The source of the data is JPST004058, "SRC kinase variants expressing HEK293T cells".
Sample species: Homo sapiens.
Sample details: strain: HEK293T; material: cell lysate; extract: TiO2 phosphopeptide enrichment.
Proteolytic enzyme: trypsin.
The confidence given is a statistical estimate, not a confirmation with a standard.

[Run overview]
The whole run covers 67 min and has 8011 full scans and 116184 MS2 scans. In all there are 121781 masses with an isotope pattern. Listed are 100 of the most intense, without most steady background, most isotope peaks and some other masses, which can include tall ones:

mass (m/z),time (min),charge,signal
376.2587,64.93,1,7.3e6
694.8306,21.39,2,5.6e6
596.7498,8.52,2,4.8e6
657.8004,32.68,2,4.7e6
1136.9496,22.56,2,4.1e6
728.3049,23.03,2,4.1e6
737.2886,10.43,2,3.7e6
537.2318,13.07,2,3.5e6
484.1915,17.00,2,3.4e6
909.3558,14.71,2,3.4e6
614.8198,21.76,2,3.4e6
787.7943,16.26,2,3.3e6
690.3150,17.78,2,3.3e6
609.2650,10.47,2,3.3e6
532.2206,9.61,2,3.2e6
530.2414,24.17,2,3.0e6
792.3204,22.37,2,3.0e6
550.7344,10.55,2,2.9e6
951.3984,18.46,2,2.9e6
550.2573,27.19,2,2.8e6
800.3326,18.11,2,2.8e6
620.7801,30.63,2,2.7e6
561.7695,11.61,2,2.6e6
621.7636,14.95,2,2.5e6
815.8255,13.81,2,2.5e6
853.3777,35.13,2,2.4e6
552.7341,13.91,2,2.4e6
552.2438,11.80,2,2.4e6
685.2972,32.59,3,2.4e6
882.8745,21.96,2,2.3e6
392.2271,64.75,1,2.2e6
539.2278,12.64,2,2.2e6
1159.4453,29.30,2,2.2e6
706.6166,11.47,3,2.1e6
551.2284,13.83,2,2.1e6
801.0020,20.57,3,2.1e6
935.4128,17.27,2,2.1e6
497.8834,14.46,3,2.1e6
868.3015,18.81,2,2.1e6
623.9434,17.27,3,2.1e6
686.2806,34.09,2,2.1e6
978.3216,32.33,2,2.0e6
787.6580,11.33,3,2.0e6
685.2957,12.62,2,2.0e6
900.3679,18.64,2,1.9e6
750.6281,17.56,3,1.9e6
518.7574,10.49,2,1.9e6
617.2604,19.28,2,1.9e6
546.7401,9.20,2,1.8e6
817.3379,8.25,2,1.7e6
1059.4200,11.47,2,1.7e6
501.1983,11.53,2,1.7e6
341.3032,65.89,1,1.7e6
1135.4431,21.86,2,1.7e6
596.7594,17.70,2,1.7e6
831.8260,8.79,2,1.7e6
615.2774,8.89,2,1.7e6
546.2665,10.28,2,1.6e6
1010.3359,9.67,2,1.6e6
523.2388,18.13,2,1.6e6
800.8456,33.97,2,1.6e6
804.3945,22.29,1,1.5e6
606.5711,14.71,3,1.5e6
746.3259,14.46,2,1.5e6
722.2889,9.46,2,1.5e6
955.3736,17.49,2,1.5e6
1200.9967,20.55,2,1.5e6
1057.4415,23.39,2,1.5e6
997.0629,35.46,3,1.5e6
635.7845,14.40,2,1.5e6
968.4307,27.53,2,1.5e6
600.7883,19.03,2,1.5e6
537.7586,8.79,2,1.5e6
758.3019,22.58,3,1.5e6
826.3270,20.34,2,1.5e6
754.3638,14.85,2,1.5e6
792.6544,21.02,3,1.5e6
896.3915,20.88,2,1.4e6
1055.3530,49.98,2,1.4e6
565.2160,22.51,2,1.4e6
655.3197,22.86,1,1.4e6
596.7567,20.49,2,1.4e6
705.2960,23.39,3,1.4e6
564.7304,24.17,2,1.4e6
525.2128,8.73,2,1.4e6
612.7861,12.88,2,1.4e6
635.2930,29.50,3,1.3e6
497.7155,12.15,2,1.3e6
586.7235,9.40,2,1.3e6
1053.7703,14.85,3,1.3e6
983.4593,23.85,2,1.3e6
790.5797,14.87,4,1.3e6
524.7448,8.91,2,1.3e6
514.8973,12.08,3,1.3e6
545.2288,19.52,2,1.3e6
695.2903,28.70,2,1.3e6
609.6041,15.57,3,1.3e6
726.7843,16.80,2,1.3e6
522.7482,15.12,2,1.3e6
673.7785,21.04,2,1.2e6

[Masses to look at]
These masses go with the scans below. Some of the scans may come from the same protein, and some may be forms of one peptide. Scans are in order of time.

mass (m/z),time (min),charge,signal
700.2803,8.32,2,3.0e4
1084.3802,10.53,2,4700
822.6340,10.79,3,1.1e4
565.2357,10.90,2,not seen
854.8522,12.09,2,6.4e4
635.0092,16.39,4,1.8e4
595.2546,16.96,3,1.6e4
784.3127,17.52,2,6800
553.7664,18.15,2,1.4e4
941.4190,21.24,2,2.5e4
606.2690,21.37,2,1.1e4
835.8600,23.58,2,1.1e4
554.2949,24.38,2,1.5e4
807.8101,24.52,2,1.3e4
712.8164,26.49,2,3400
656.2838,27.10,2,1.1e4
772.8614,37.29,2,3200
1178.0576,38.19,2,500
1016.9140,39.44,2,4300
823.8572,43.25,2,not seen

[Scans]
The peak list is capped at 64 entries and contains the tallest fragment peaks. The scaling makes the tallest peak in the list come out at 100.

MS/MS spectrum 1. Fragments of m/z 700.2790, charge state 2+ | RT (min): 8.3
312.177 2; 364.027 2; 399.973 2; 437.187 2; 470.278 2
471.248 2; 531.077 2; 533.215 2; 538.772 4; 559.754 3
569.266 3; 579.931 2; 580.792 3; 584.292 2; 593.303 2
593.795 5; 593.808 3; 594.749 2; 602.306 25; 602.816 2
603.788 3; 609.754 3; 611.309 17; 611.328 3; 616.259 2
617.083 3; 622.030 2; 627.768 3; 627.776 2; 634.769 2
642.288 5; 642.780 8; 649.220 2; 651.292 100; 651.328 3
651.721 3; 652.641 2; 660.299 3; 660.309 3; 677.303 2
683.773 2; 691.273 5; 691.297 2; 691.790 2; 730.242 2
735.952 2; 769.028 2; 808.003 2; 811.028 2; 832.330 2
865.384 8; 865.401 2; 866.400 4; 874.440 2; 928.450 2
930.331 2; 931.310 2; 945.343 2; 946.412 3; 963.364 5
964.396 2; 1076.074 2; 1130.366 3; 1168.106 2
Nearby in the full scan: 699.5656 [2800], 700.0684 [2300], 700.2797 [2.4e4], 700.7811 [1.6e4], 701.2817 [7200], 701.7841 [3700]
Fragment annotation: {"parent-H3PO4++": 651.29, "y8-H3PO4": 865.38, "y8": 963.36, "parent-H2O++": 691.27, "y9": 1130.37, "b7-H3PO4": 832.33, "y8-H2O": 945.34, "b3": 437.19, "y10-H3PO4++": 594.75, "y2": 312.18}
Putative peptide: LRS(+79.97)PS(+79.97)NDSAHR (55%); or LRS(+79.97)PSNDS(+79.97)AHR (45%)
Source protein: Zinc finger CCCH domain-containing protein 13 (ZC3H13, Q5T200)

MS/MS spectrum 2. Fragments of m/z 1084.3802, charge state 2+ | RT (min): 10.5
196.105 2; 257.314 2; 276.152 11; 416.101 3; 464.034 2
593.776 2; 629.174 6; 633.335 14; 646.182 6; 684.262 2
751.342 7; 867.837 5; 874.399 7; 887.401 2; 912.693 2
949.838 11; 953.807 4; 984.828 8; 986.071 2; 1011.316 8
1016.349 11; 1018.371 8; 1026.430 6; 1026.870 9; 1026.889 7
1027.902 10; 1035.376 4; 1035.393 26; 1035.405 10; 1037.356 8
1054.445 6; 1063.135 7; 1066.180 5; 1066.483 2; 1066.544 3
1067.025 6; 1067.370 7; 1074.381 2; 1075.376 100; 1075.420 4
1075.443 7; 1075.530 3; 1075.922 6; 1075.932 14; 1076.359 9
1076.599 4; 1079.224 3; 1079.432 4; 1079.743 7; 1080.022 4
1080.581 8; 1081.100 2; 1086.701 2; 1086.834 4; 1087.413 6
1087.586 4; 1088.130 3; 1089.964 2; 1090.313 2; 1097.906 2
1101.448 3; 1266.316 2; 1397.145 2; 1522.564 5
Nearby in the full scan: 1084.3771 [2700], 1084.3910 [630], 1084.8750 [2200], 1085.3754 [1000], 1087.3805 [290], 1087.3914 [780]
Fragment annotation: {"parent-H2O++": 1075.38, "parent-H3PO4++": 1035.39, "y2": 276.15, "b17++": 1011.32, "y8-H2O": 874.40, "b5": 646.18, "y15++": 867.84, "y13": 1522.56, "b3-H2O": 416.10}
Putative peptide: EHS(+79.97)PDSDAY(+79.97)NSGDDKNEK (40%); or EHS(+79.97)PDSDAYNS(+79.97)GDDKNEK (15%)
Source protein: Zinc finger CCCH domain-containing protein 13 (ZC3H13, Q5T200), if the peptide is right

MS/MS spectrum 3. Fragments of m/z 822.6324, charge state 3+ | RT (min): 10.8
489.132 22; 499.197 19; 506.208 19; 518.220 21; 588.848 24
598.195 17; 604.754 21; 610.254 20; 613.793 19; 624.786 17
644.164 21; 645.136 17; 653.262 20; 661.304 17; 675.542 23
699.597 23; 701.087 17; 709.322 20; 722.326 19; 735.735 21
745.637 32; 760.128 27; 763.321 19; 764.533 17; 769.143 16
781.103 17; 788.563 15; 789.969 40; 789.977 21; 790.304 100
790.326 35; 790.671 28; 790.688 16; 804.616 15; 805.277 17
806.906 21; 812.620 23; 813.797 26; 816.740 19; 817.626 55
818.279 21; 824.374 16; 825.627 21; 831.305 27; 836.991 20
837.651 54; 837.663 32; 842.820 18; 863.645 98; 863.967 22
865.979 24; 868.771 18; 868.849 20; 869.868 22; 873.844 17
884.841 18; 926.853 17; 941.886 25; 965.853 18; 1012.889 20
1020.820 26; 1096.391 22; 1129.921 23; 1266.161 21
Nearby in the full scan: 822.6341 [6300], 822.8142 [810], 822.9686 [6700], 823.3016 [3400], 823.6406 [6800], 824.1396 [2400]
Fragment annotation: -
Putative peptide: no reliable match

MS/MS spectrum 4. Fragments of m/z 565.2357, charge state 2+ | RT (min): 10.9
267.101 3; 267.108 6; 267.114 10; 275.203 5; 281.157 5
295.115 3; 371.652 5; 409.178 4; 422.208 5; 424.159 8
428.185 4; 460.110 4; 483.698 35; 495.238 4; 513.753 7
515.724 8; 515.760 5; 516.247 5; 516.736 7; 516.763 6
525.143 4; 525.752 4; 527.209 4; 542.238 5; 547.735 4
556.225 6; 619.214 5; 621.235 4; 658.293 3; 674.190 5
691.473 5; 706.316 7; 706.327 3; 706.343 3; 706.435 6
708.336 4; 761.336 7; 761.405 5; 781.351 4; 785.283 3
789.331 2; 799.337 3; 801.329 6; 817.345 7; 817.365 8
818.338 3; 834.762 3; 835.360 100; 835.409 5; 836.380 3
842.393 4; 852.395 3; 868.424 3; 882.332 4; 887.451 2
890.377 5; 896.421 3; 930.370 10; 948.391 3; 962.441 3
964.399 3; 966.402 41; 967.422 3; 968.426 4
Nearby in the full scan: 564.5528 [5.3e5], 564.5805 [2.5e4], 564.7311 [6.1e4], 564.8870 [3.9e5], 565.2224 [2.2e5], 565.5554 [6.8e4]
Fragment annotation: {"y6": 835.36, "y7": 966.40, "y7++": 483.70, "a2": 267.11, "b3": 424.16, "y5": 706.32, "y6-H2O": 817.35, "parent-H2O++": 556.23, "y2": 275.20, "parent-H3PO4++": 516.25, "int(EY(+79.97)S)": 460.11, "y6-H2O++": 409.18, "y7-H2O": 948.39, "y6-NH3": 818.34, "b2": 295.12}
Putative peptide: YMEY(+79.97)STKK (95%)
Source protein: Diacylglycerol kinase alpha (DGKA, P23743)

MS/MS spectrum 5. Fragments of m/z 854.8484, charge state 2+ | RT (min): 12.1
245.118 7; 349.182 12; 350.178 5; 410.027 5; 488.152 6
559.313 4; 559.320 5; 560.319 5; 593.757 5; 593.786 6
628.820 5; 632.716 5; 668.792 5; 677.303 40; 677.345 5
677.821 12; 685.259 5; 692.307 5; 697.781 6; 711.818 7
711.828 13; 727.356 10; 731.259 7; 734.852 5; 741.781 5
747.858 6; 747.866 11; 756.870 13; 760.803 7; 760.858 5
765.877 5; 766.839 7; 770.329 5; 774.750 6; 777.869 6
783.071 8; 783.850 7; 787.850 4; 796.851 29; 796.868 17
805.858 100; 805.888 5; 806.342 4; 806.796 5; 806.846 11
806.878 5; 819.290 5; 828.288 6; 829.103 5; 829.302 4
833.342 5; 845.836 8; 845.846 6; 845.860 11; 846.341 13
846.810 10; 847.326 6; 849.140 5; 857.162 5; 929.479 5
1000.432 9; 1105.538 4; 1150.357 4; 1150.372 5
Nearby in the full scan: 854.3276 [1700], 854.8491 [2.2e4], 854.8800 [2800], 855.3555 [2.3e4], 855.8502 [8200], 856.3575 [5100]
Fragment annotation: {"parent-H3PO4++": 805.86, "y12++": 677.30, "parent-H2O++ iso1": 846.34, "y3": 349.18, "y8": 1000.43, "parent-H2O++": 845.84, "y13-H3PO4++": 711.82, "y13++": 760.80, "y12-NH3++": 668.79, "b10": 1150.37, "y5": 559.32}
Putative peptide: STS(+79.97)PAGQHHS(+79.97)PISSR (90%)
Source protein: Zinc finger CCCH domain-containing protein 13 (ZC3H13, Q5T200)

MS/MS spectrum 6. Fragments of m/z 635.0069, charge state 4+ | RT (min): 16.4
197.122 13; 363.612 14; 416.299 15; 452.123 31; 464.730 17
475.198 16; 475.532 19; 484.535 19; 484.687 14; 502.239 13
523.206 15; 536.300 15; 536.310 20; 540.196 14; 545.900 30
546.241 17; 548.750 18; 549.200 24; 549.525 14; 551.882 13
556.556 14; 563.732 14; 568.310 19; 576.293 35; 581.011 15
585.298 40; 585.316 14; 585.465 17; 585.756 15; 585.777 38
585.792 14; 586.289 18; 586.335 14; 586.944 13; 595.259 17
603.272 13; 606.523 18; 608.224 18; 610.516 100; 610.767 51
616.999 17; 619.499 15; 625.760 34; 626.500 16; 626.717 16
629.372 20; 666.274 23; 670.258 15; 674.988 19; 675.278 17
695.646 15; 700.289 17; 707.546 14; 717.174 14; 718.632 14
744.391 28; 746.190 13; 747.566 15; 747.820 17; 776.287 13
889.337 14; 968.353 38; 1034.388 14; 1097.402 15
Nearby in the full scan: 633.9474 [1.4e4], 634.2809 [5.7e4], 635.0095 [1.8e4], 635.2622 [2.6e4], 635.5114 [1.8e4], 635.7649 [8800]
Fragment annotation: -
Putative peptide: no reliable match

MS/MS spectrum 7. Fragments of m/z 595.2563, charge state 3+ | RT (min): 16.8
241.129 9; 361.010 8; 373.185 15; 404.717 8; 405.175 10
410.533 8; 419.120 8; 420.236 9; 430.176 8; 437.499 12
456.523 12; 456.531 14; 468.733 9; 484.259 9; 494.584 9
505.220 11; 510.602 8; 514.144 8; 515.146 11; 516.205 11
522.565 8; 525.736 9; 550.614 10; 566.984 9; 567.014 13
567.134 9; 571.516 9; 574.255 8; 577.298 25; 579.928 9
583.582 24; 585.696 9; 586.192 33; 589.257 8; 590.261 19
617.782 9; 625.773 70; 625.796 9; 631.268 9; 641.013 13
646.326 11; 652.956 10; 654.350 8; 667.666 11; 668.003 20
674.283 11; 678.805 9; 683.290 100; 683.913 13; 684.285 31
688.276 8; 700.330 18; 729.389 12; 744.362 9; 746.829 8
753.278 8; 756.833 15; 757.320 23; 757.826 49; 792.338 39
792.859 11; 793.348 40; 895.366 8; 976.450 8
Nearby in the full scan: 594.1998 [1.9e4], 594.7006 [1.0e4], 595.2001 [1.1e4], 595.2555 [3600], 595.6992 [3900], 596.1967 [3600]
Fragment annotation: {"y10++": 683.29, "y9++": 625.77, "y12++": 792.34, "y8++": 590.26, "y11++": 756.83, "b5-H2O": 516.21, "y10-H2O++": 674.28, "int(AAFD)": 405.18, "y7++": 525.74, "parent-H2O+++": 589.26, "b11++": 688.28}
Putative peptide: EAAFDAEY(+79.97)QRNPHR (99%)
Source protein: EP300-interacting inhibitor of differentiation 2 (EID2, Q8N6I1)

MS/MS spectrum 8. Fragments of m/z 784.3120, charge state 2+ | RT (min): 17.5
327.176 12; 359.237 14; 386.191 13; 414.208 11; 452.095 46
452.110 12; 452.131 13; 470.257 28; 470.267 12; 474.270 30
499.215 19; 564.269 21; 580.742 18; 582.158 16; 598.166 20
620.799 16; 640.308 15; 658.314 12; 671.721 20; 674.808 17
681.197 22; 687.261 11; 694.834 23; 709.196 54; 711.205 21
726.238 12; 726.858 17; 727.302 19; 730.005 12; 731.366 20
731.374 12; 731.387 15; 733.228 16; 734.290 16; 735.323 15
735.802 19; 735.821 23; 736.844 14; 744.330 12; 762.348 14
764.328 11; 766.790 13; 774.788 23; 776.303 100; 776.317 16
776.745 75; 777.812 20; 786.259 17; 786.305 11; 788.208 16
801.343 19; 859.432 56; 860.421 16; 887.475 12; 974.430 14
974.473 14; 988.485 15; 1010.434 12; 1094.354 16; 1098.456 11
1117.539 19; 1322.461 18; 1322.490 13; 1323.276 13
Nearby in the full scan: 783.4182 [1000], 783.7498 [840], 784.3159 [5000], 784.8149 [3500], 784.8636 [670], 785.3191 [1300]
Fragment annotation: -
Putative peptide: no confident match

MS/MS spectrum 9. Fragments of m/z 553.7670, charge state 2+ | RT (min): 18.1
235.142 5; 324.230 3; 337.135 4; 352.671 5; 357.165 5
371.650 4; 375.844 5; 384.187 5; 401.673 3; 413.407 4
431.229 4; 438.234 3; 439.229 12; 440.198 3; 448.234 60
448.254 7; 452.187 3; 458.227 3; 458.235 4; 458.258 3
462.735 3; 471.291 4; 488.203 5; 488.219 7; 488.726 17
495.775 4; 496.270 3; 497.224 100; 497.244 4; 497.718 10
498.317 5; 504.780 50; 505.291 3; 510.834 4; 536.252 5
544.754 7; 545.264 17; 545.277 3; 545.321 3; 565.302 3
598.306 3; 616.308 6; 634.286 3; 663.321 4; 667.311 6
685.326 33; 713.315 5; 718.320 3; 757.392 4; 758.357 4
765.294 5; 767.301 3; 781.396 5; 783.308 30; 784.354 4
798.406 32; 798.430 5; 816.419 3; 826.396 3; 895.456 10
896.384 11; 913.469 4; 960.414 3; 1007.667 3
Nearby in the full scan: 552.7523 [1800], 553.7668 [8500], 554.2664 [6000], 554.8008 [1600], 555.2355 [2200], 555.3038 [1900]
Fragment annotation: {"y9++": 497.22, "y9-H3PO4++": 448.23, "parent-H3PO4++": 504.78, "y7-H3PO4": 685.33, "y8-H3PO4": 798.41, "y7": 783.31, "y5": 545.26, "y8": 896.38, "y9-H3PO4": 895.46, "y9-H2O++": 488.22, "parent-H2O++": 544.75, "y6": 616.31, "y7-H2O": 765.29, "y4": 458.24, "b3": 324.23, "y6-H2O": 598.31, "b9": 960.41}
Putative peptide: LPIS(+79.97)ASHSSK (98%)
Source protein: Nuclear pore complex protein Nup98-Nup96 (NUP98, P52948)

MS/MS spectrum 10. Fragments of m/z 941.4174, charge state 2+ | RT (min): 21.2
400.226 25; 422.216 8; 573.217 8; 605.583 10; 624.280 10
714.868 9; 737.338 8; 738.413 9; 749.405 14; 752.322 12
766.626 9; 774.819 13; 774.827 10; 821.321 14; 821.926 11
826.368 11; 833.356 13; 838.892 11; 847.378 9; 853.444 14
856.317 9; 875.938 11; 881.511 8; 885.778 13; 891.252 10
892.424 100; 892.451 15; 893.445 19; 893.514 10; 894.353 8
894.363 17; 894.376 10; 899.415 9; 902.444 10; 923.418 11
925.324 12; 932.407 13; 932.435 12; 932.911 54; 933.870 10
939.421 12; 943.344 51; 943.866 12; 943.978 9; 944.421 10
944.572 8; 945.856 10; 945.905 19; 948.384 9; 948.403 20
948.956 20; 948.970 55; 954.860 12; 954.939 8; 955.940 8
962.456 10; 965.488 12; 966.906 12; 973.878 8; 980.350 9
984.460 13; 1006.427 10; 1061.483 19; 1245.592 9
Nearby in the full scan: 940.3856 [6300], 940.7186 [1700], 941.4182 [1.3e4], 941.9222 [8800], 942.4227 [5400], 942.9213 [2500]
Fragment annotation: {"parent-H3PO4++": 892.42, "parent-NH3++": 932.91, "y3": 400.23, "y9": 1061.48, "parent-H2O++": 932.41, "y15++": 847.38}
Putative peptide: STPLASPS(+79.97)PSPGRS(+79.97)PQR (35%); or STPLASPSPS(+79.97)PGRS(+79.97)PQR (5%); or STPLAS(+79.97)PSPSPGRS(+79.97)PQR (5%)
Source protein: Protein ELYS (AHCTF1, Q8WYP5), if the peptide is right

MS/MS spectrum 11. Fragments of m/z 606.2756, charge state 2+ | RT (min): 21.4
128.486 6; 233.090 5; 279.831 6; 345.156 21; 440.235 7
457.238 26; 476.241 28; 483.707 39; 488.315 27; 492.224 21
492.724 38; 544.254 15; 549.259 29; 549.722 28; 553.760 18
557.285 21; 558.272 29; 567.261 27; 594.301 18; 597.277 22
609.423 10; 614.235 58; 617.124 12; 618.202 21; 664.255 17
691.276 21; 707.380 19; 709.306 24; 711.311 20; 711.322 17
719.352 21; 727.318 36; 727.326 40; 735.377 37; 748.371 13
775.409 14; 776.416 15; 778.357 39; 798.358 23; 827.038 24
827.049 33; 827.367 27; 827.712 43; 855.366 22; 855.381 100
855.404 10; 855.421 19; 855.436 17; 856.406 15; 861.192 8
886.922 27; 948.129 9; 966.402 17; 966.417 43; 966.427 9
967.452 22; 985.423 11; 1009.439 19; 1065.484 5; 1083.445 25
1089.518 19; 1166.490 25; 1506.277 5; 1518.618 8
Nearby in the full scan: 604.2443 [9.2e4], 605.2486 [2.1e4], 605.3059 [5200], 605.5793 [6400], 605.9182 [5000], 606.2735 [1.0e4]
Fragment annotation: {"y7": 855.38, "y4": 614.24, "y8-NH3++": 483.71, "b7": 735.38, "y5": 727.32, "y5-H2O": 709.31, "y6": 798.36, "parent-H2O++": 597.28, "y8++": 492.22, "parent-H3PO4++": 557.29, "y8-NH3": 966.40}
Putative peptide: DIQGALHSY(+79.97)K (99%)
Source protein: Exocyst complex component 8 (EXOC8, Q8IYI6)

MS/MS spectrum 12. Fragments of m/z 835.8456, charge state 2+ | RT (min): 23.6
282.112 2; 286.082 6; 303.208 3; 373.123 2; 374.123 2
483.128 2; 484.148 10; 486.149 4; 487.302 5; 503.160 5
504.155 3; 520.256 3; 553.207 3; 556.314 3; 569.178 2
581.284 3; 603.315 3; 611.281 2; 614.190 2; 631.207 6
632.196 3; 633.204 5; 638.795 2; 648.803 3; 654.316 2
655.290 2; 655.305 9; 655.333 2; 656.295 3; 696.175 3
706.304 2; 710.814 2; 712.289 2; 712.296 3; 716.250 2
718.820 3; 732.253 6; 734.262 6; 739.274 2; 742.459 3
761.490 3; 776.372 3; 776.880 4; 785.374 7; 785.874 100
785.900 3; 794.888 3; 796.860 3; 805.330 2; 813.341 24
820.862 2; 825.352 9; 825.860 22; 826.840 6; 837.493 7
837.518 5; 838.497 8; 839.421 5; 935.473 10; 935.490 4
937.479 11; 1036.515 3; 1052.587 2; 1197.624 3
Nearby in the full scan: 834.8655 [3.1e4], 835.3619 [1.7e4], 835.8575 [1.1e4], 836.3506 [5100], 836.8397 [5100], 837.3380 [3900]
Fragment annotation: {"parent-H2O++": 826.84, "y4": 553.21, "b4": 569.18, "y6": 739.27, "y10-H2O++": 611.28}
Putative peptide: YS(+79.97)THLHLADDC(+57.02)MK (50%); or Y(+79.97)STHLHLADDC(+57.02)MK (20%); or YST(+79.97)HLHLADDC(+57.02)MK (15%)
Source protein: Syntaxin-binding protein 2 (STXBP2, Q15833)

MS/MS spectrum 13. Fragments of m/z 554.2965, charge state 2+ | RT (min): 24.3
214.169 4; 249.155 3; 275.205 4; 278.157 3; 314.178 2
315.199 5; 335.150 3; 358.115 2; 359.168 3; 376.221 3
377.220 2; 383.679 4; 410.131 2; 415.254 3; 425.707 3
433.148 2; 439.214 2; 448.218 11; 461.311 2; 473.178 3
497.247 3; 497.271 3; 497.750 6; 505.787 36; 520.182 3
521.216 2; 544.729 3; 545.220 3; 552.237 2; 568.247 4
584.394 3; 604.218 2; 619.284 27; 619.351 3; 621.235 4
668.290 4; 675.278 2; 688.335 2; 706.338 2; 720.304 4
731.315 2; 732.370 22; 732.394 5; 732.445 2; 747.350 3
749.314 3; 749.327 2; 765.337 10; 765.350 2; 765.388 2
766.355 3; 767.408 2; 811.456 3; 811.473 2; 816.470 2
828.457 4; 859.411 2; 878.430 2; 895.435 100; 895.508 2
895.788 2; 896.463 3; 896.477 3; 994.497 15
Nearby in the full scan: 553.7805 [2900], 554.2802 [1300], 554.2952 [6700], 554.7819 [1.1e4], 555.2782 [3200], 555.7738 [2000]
Fragment annotation: {"y6": 895.44, "y4": 619.28, "y5": 732.37, "y7": 994.50, "y6++": 448.22, "y7++": 497.75, "y2": 275.21, "int(Y(+79.97)TK)": 473.18, "int(YLY(+79.97))": 520.18, "b3": 376.22, "y6-H2O++": 439.21}
Putative peptide: IVYLY(+79.97)TKK (99%)
Source protein: Large ribosomal subunit protein eL34 (RPL34, P49207)

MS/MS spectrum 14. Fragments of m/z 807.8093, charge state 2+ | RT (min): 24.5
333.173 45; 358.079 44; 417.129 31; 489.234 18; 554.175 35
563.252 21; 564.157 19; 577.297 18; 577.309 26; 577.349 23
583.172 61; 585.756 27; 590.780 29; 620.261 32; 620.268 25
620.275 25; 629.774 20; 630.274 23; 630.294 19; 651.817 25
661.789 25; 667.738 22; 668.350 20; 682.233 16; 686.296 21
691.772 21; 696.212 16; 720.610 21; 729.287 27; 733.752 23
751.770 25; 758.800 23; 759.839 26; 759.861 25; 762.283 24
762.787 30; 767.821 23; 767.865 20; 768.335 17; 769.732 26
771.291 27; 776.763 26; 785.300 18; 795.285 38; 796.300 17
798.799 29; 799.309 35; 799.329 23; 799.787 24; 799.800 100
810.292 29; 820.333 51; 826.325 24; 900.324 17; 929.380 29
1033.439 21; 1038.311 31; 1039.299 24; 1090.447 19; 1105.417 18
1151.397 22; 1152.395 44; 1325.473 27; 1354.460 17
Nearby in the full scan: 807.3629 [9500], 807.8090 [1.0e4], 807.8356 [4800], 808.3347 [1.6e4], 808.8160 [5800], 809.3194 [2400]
Fragment annotation: -
Putative peptide: no confident match

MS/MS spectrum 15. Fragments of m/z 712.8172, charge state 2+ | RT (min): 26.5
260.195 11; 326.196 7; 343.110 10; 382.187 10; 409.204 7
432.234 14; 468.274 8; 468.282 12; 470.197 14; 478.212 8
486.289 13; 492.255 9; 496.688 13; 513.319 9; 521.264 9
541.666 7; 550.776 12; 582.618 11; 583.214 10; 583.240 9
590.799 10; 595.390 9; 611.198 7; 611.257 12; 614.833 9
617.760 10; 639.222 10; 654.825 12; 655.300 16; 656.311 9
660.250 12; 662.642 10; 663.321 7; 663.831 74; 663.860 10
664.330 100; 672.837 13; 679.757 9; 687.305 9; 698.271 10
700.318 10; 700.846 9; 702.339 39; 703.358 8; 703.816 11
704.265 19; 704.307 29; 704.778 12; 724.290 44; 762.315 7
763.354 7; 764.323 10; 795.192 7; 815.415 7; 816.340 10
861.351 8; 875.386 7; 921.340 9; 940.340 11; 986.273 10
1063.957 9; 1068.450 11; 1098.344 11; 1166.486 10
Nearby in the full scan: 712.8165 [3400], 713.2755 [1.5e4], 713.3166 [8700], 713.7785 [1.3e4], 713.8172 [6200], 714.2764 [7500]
Fragment annotation: {"parent-H3PO4++ iso1": 664.33, "parent-H3PO4++": 663.83, "parent-NH3++": 704.31, "y4": 486.29, "b5": 611.26, "y4-H2O": 468.28, "y2": 260.20, "parent-H2O++": 703.82, "b9++": 583.21, "b7-H2O": 921.34, "b4-H2O": 478.21}
Putative peptide: RHDSDT(+79.97)FPELK (70%); or RHDS(+79.97)DTFPELK (15%)
Source protein: Breast cancer type 1 susceptibility protein (BRCA1, P38398)

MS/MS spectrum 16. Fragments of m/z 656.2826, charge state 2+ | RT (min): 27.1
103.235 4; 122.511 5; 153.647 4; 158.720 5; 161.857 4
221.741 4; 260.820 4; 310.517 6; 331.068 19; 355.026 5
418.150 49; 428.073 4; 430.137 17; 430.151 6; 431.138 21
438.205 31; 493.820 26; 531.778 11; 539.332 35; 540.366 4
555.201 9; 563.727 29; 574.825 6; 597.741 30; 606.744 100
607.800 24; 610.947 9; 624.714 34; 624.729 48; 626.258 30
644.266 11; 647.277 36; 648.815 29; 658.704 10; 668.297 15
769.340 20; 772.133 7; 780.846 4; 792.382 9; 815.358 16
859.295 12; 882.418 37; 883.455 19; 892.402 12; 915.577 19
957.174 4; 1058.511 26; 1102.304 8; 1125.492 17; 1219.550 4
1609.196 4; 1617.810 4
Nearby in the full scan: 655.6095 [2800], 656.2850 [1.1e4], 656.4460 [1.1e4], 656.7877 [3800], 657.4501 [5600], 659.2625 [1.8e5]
Fragment annotation: {"y8++": 606.74, "y2": 418.15, "y6": 882.42, "parent-H2O++": 647.28, "b5-H2O": 626.26, "y8-H2O++": 597.74, "y5": 769.34, "b3": 430.14, "y4": 668.30, "b5": 644.27, "y3": 555.20}
Putative peptide: VSY(+79.97)LTIHY(+79.97)R (98%)
Source protein: RB-associated KRAB zinc finger protein (RBAK, Q9NYW8)

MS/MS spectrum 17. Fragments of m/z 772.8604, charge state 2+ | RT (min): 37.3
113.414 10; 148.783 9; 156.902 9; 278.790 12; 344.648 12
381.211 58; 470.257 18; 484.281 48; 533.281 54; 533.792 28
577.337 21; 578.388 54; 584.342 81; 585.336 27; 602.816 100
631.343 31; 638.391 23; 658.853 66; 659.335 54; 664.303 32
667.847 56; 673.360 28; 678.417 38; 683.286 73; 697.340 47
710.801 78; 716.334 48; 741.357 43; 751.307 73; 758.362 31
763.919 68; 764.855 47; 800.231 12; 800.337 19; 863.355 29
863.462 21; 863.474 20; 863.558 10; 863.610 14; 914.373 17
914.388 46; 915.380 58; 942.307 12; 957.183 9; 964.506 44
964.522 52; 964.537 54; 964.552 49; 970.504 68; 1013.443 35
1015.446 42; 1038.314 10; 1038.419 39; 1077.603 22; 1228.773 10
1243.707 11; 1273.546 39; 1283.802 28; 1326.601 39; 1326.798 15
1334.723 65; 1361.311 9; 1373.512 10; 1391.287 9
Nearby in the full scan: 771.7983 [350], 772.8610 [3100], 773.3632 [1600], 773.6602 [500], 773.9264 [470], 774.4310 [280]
Fragment annotation: {"b11": 1273.55, "y11": 1326.60, "y8": 1013.44, "b6": 631.34, "y6": 800.34, "y7": 914.37}
Putative peptide: AFVDVVNGEY(+79.97)VPR (90%)
Source protein: Unconventional prefoldin RPB5 interactor 1 (URI1, O94763)

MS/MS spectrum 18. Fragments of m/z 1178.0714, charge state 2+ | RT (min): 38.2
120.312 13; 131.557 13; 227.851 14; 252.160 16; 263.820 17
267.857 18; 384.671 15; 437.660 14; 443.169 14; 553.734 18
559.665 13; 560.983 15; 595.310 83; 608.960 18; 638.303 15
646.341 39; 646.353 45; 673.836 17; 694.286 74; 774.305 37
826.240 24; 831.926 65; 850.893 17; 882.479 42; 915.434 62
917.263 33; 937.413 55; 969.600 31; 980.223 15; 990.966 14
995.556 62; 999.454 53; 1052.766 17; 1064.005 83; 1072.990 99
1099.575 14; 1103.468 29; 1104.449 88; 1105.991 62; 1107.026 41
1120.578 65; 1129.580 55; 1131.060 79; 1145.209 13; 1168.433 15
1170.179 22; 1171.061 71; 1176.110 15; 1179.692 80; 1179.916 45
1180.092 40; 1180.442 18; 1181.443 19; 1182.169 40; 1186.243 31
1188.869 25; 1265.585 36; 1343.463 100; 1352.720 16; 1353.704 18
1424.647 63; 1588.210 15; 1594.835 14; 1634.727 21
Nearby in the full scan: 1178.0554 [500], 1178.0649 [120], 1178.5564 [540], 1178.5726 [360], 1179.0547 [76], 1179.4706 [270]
Fragment annotation: {"y18++": 1072.99, "b6-H3PO4": 595.31, "y18-H2O++": 1064.01, "y14++": 831.93, "y15++": 915.43, "y8": 995.56, "y7": 882.48, "y5": 646.34, "b10": 1103.47, "y11": 1353.70}
Putative peptide: LPISDS(+79.97)PPDTQEIHVIEQEK (80%); or LPIS(+79.97)DSPPDTQEIHVIEQEK (5%)
Source protein: Protein ELYS (AHCTF1, Q8WYP5)

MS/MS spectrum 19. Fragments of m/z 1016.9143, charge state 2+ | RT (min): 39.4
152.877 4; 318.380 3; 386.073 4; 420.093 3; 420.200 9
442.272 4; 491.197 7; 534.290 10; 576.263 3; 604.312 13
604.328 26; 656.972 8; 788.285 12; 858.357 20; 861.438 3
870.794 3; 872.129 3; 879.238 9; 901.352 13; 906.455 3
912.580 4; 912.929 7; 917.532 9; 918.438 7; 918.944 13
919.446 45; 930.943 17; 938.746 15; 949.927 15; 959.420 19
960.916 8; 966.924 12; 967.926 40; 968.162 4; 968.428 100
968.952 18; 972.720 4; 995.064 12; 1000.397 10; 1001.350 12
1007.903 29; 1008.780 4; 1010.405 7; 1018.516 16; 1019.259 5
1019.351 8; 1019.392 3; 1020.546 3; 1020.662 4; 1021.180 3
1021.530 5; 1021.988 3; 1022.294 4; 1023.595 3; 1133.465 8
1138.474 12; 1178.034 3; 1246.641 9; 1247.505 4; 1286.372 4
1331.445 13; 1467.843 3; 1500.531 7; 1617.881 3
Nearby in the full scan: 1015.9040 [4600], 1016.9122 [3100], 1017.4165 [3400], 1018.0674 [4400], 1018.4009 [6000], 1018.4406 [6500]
Fragment annotation: {"parent-H3PO4++": 967.93, "parent-H2O++": 1007.90, "y5": 604.33, "y3": 420.20, "y11": 1246.64, "b13": 1500.53}
Putative peptide: HS(+79.97)NSNS(+79.97)VDDTIVALNMR (50%); or HSNS(+79.97)NS(+79.97)VDDTIVALNMR (20%); or HS(+79.97)NS(+79.97)NSVDDTIVALNMR (15%)
Source protein: Nuclear pore complex protein Nup98-Nup96 (NUP98, P52948)

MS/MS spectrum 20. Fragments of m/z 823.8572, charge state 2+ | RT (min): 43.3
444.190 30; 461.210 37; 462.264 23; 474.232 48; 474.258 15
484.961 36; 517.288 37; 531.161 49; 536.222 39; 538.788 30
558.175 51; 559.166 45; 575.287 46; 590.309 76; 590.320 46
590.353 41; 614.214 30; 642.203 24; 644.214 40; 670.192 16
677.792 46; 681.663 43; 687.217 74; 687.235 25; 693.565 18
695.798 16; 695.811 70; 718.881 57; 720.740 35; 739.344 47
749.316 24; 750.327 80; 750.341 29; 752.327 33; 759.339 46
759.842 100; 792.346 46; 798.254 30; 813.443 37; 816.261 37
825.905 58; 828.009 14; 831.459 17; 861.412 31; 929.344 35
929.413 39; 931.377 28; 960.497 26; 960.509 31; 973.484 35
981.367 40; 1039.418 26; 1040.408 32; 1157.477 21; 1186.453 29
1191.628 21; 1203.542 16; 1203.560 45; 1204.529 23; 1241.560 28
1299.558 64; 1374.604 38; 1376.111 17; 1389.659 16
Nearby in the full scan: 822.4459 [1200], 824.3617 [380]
Fragment annotation: {"y11-H2O++": 750.33, "b4": 687.22, "int(QWY(+79.97))": 558.18, "y11++": 759.34, "y5": 590.32, "b5": 816.26, "y7-H2O": 813.44, "b6": 929.34, "b3": 444.19, "b5-H2O": 798.25, "y8": 960.50, "y4": 462.26, "y7": 831.46, "y9": 1203.54, "b4-NH3": 670.19}
Putative peptide: (+42.01)-SQWY(+79.97)ELQQLDSK (99%)
Source protein: Signal transducer and activator of transcription 1-alpha/beta (STAT1, P42224)

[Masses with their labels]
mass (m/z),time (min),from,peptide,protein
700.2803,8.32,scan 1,LRS(+79.97)PS(+79.97)NDSAHR (site uncertain),ZC3H13
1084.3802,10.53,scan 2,EHS(+79.97)PDSDAY(+79.97)NSGDDKNEK (only a guess),"ZC3H13, if the peptide is right"
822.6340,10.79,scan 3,unassigned,-
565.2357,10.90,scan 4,YMEY(+79.97)STKK,DGKA
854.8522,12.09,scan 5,STS(+79.97)PAGQHHS(+79.97)PISSR,ZC3H13
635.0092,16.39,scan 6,unassigned,-
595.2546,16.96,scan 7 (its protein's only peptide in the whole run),EAAFDAEY(+79.97)QRNPHR,EID2 (rests on one peptide)
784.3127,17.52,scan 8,unassigned,-
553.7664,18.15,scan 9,LPIS(+79.97)ASHSSK,NUP98
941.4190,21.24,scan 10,STPLASPS(+79.97)PSPGRS(+79.97)PQR (only a guess),"AHCTF1, if the peptide is right"
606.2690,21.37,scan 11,DIQGALHSY(+79.97)K,EXOC8
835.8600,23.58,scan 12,YS(+79.97)THLHLADDC(+57.02)MK (site uncertain),STXBP2
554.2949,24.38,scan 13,IVYLY(+79.97)TKK,RPL34
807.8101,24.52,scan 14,unassigned,-
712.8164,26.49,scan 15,RHDSDT(+79.97)FPELK (site uncertain),BRCA1
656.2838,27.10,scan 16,VSY(+79.97)LTIHY(+79.97)R,RBAK
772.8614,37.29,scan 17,AFVDVVNGEY(+79.97)VPR,URI1
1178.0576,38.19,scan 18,LPISDS(+79.97)PPDTQEIHVIEQEK (site uncertain),AHCTF1
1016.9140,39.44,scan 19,HS(+79.97)NSNS(+79.97)VDDTIVALNMR (site uncertain),NUP98
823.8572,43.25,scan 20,(+42.01)-SQWY(+79.97)ELQQLDSK,STAT1

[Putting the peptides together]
- Scans 1 and 5: 2 peptides of Zinc finger CCCH domain-containing protein 13 (ZC3H13, Q5T200). These scans cover residues 316-330 and 1206-1216 of its 1668 residues. Scan 2 may belong here too.
- Scans 9 and 19: 2 peptides of Nuclear pore complex protein Nup98-Nup96 (NUP98, P52948). These scans cover residues 678-694 and 1031-1040 of its 1817 residues.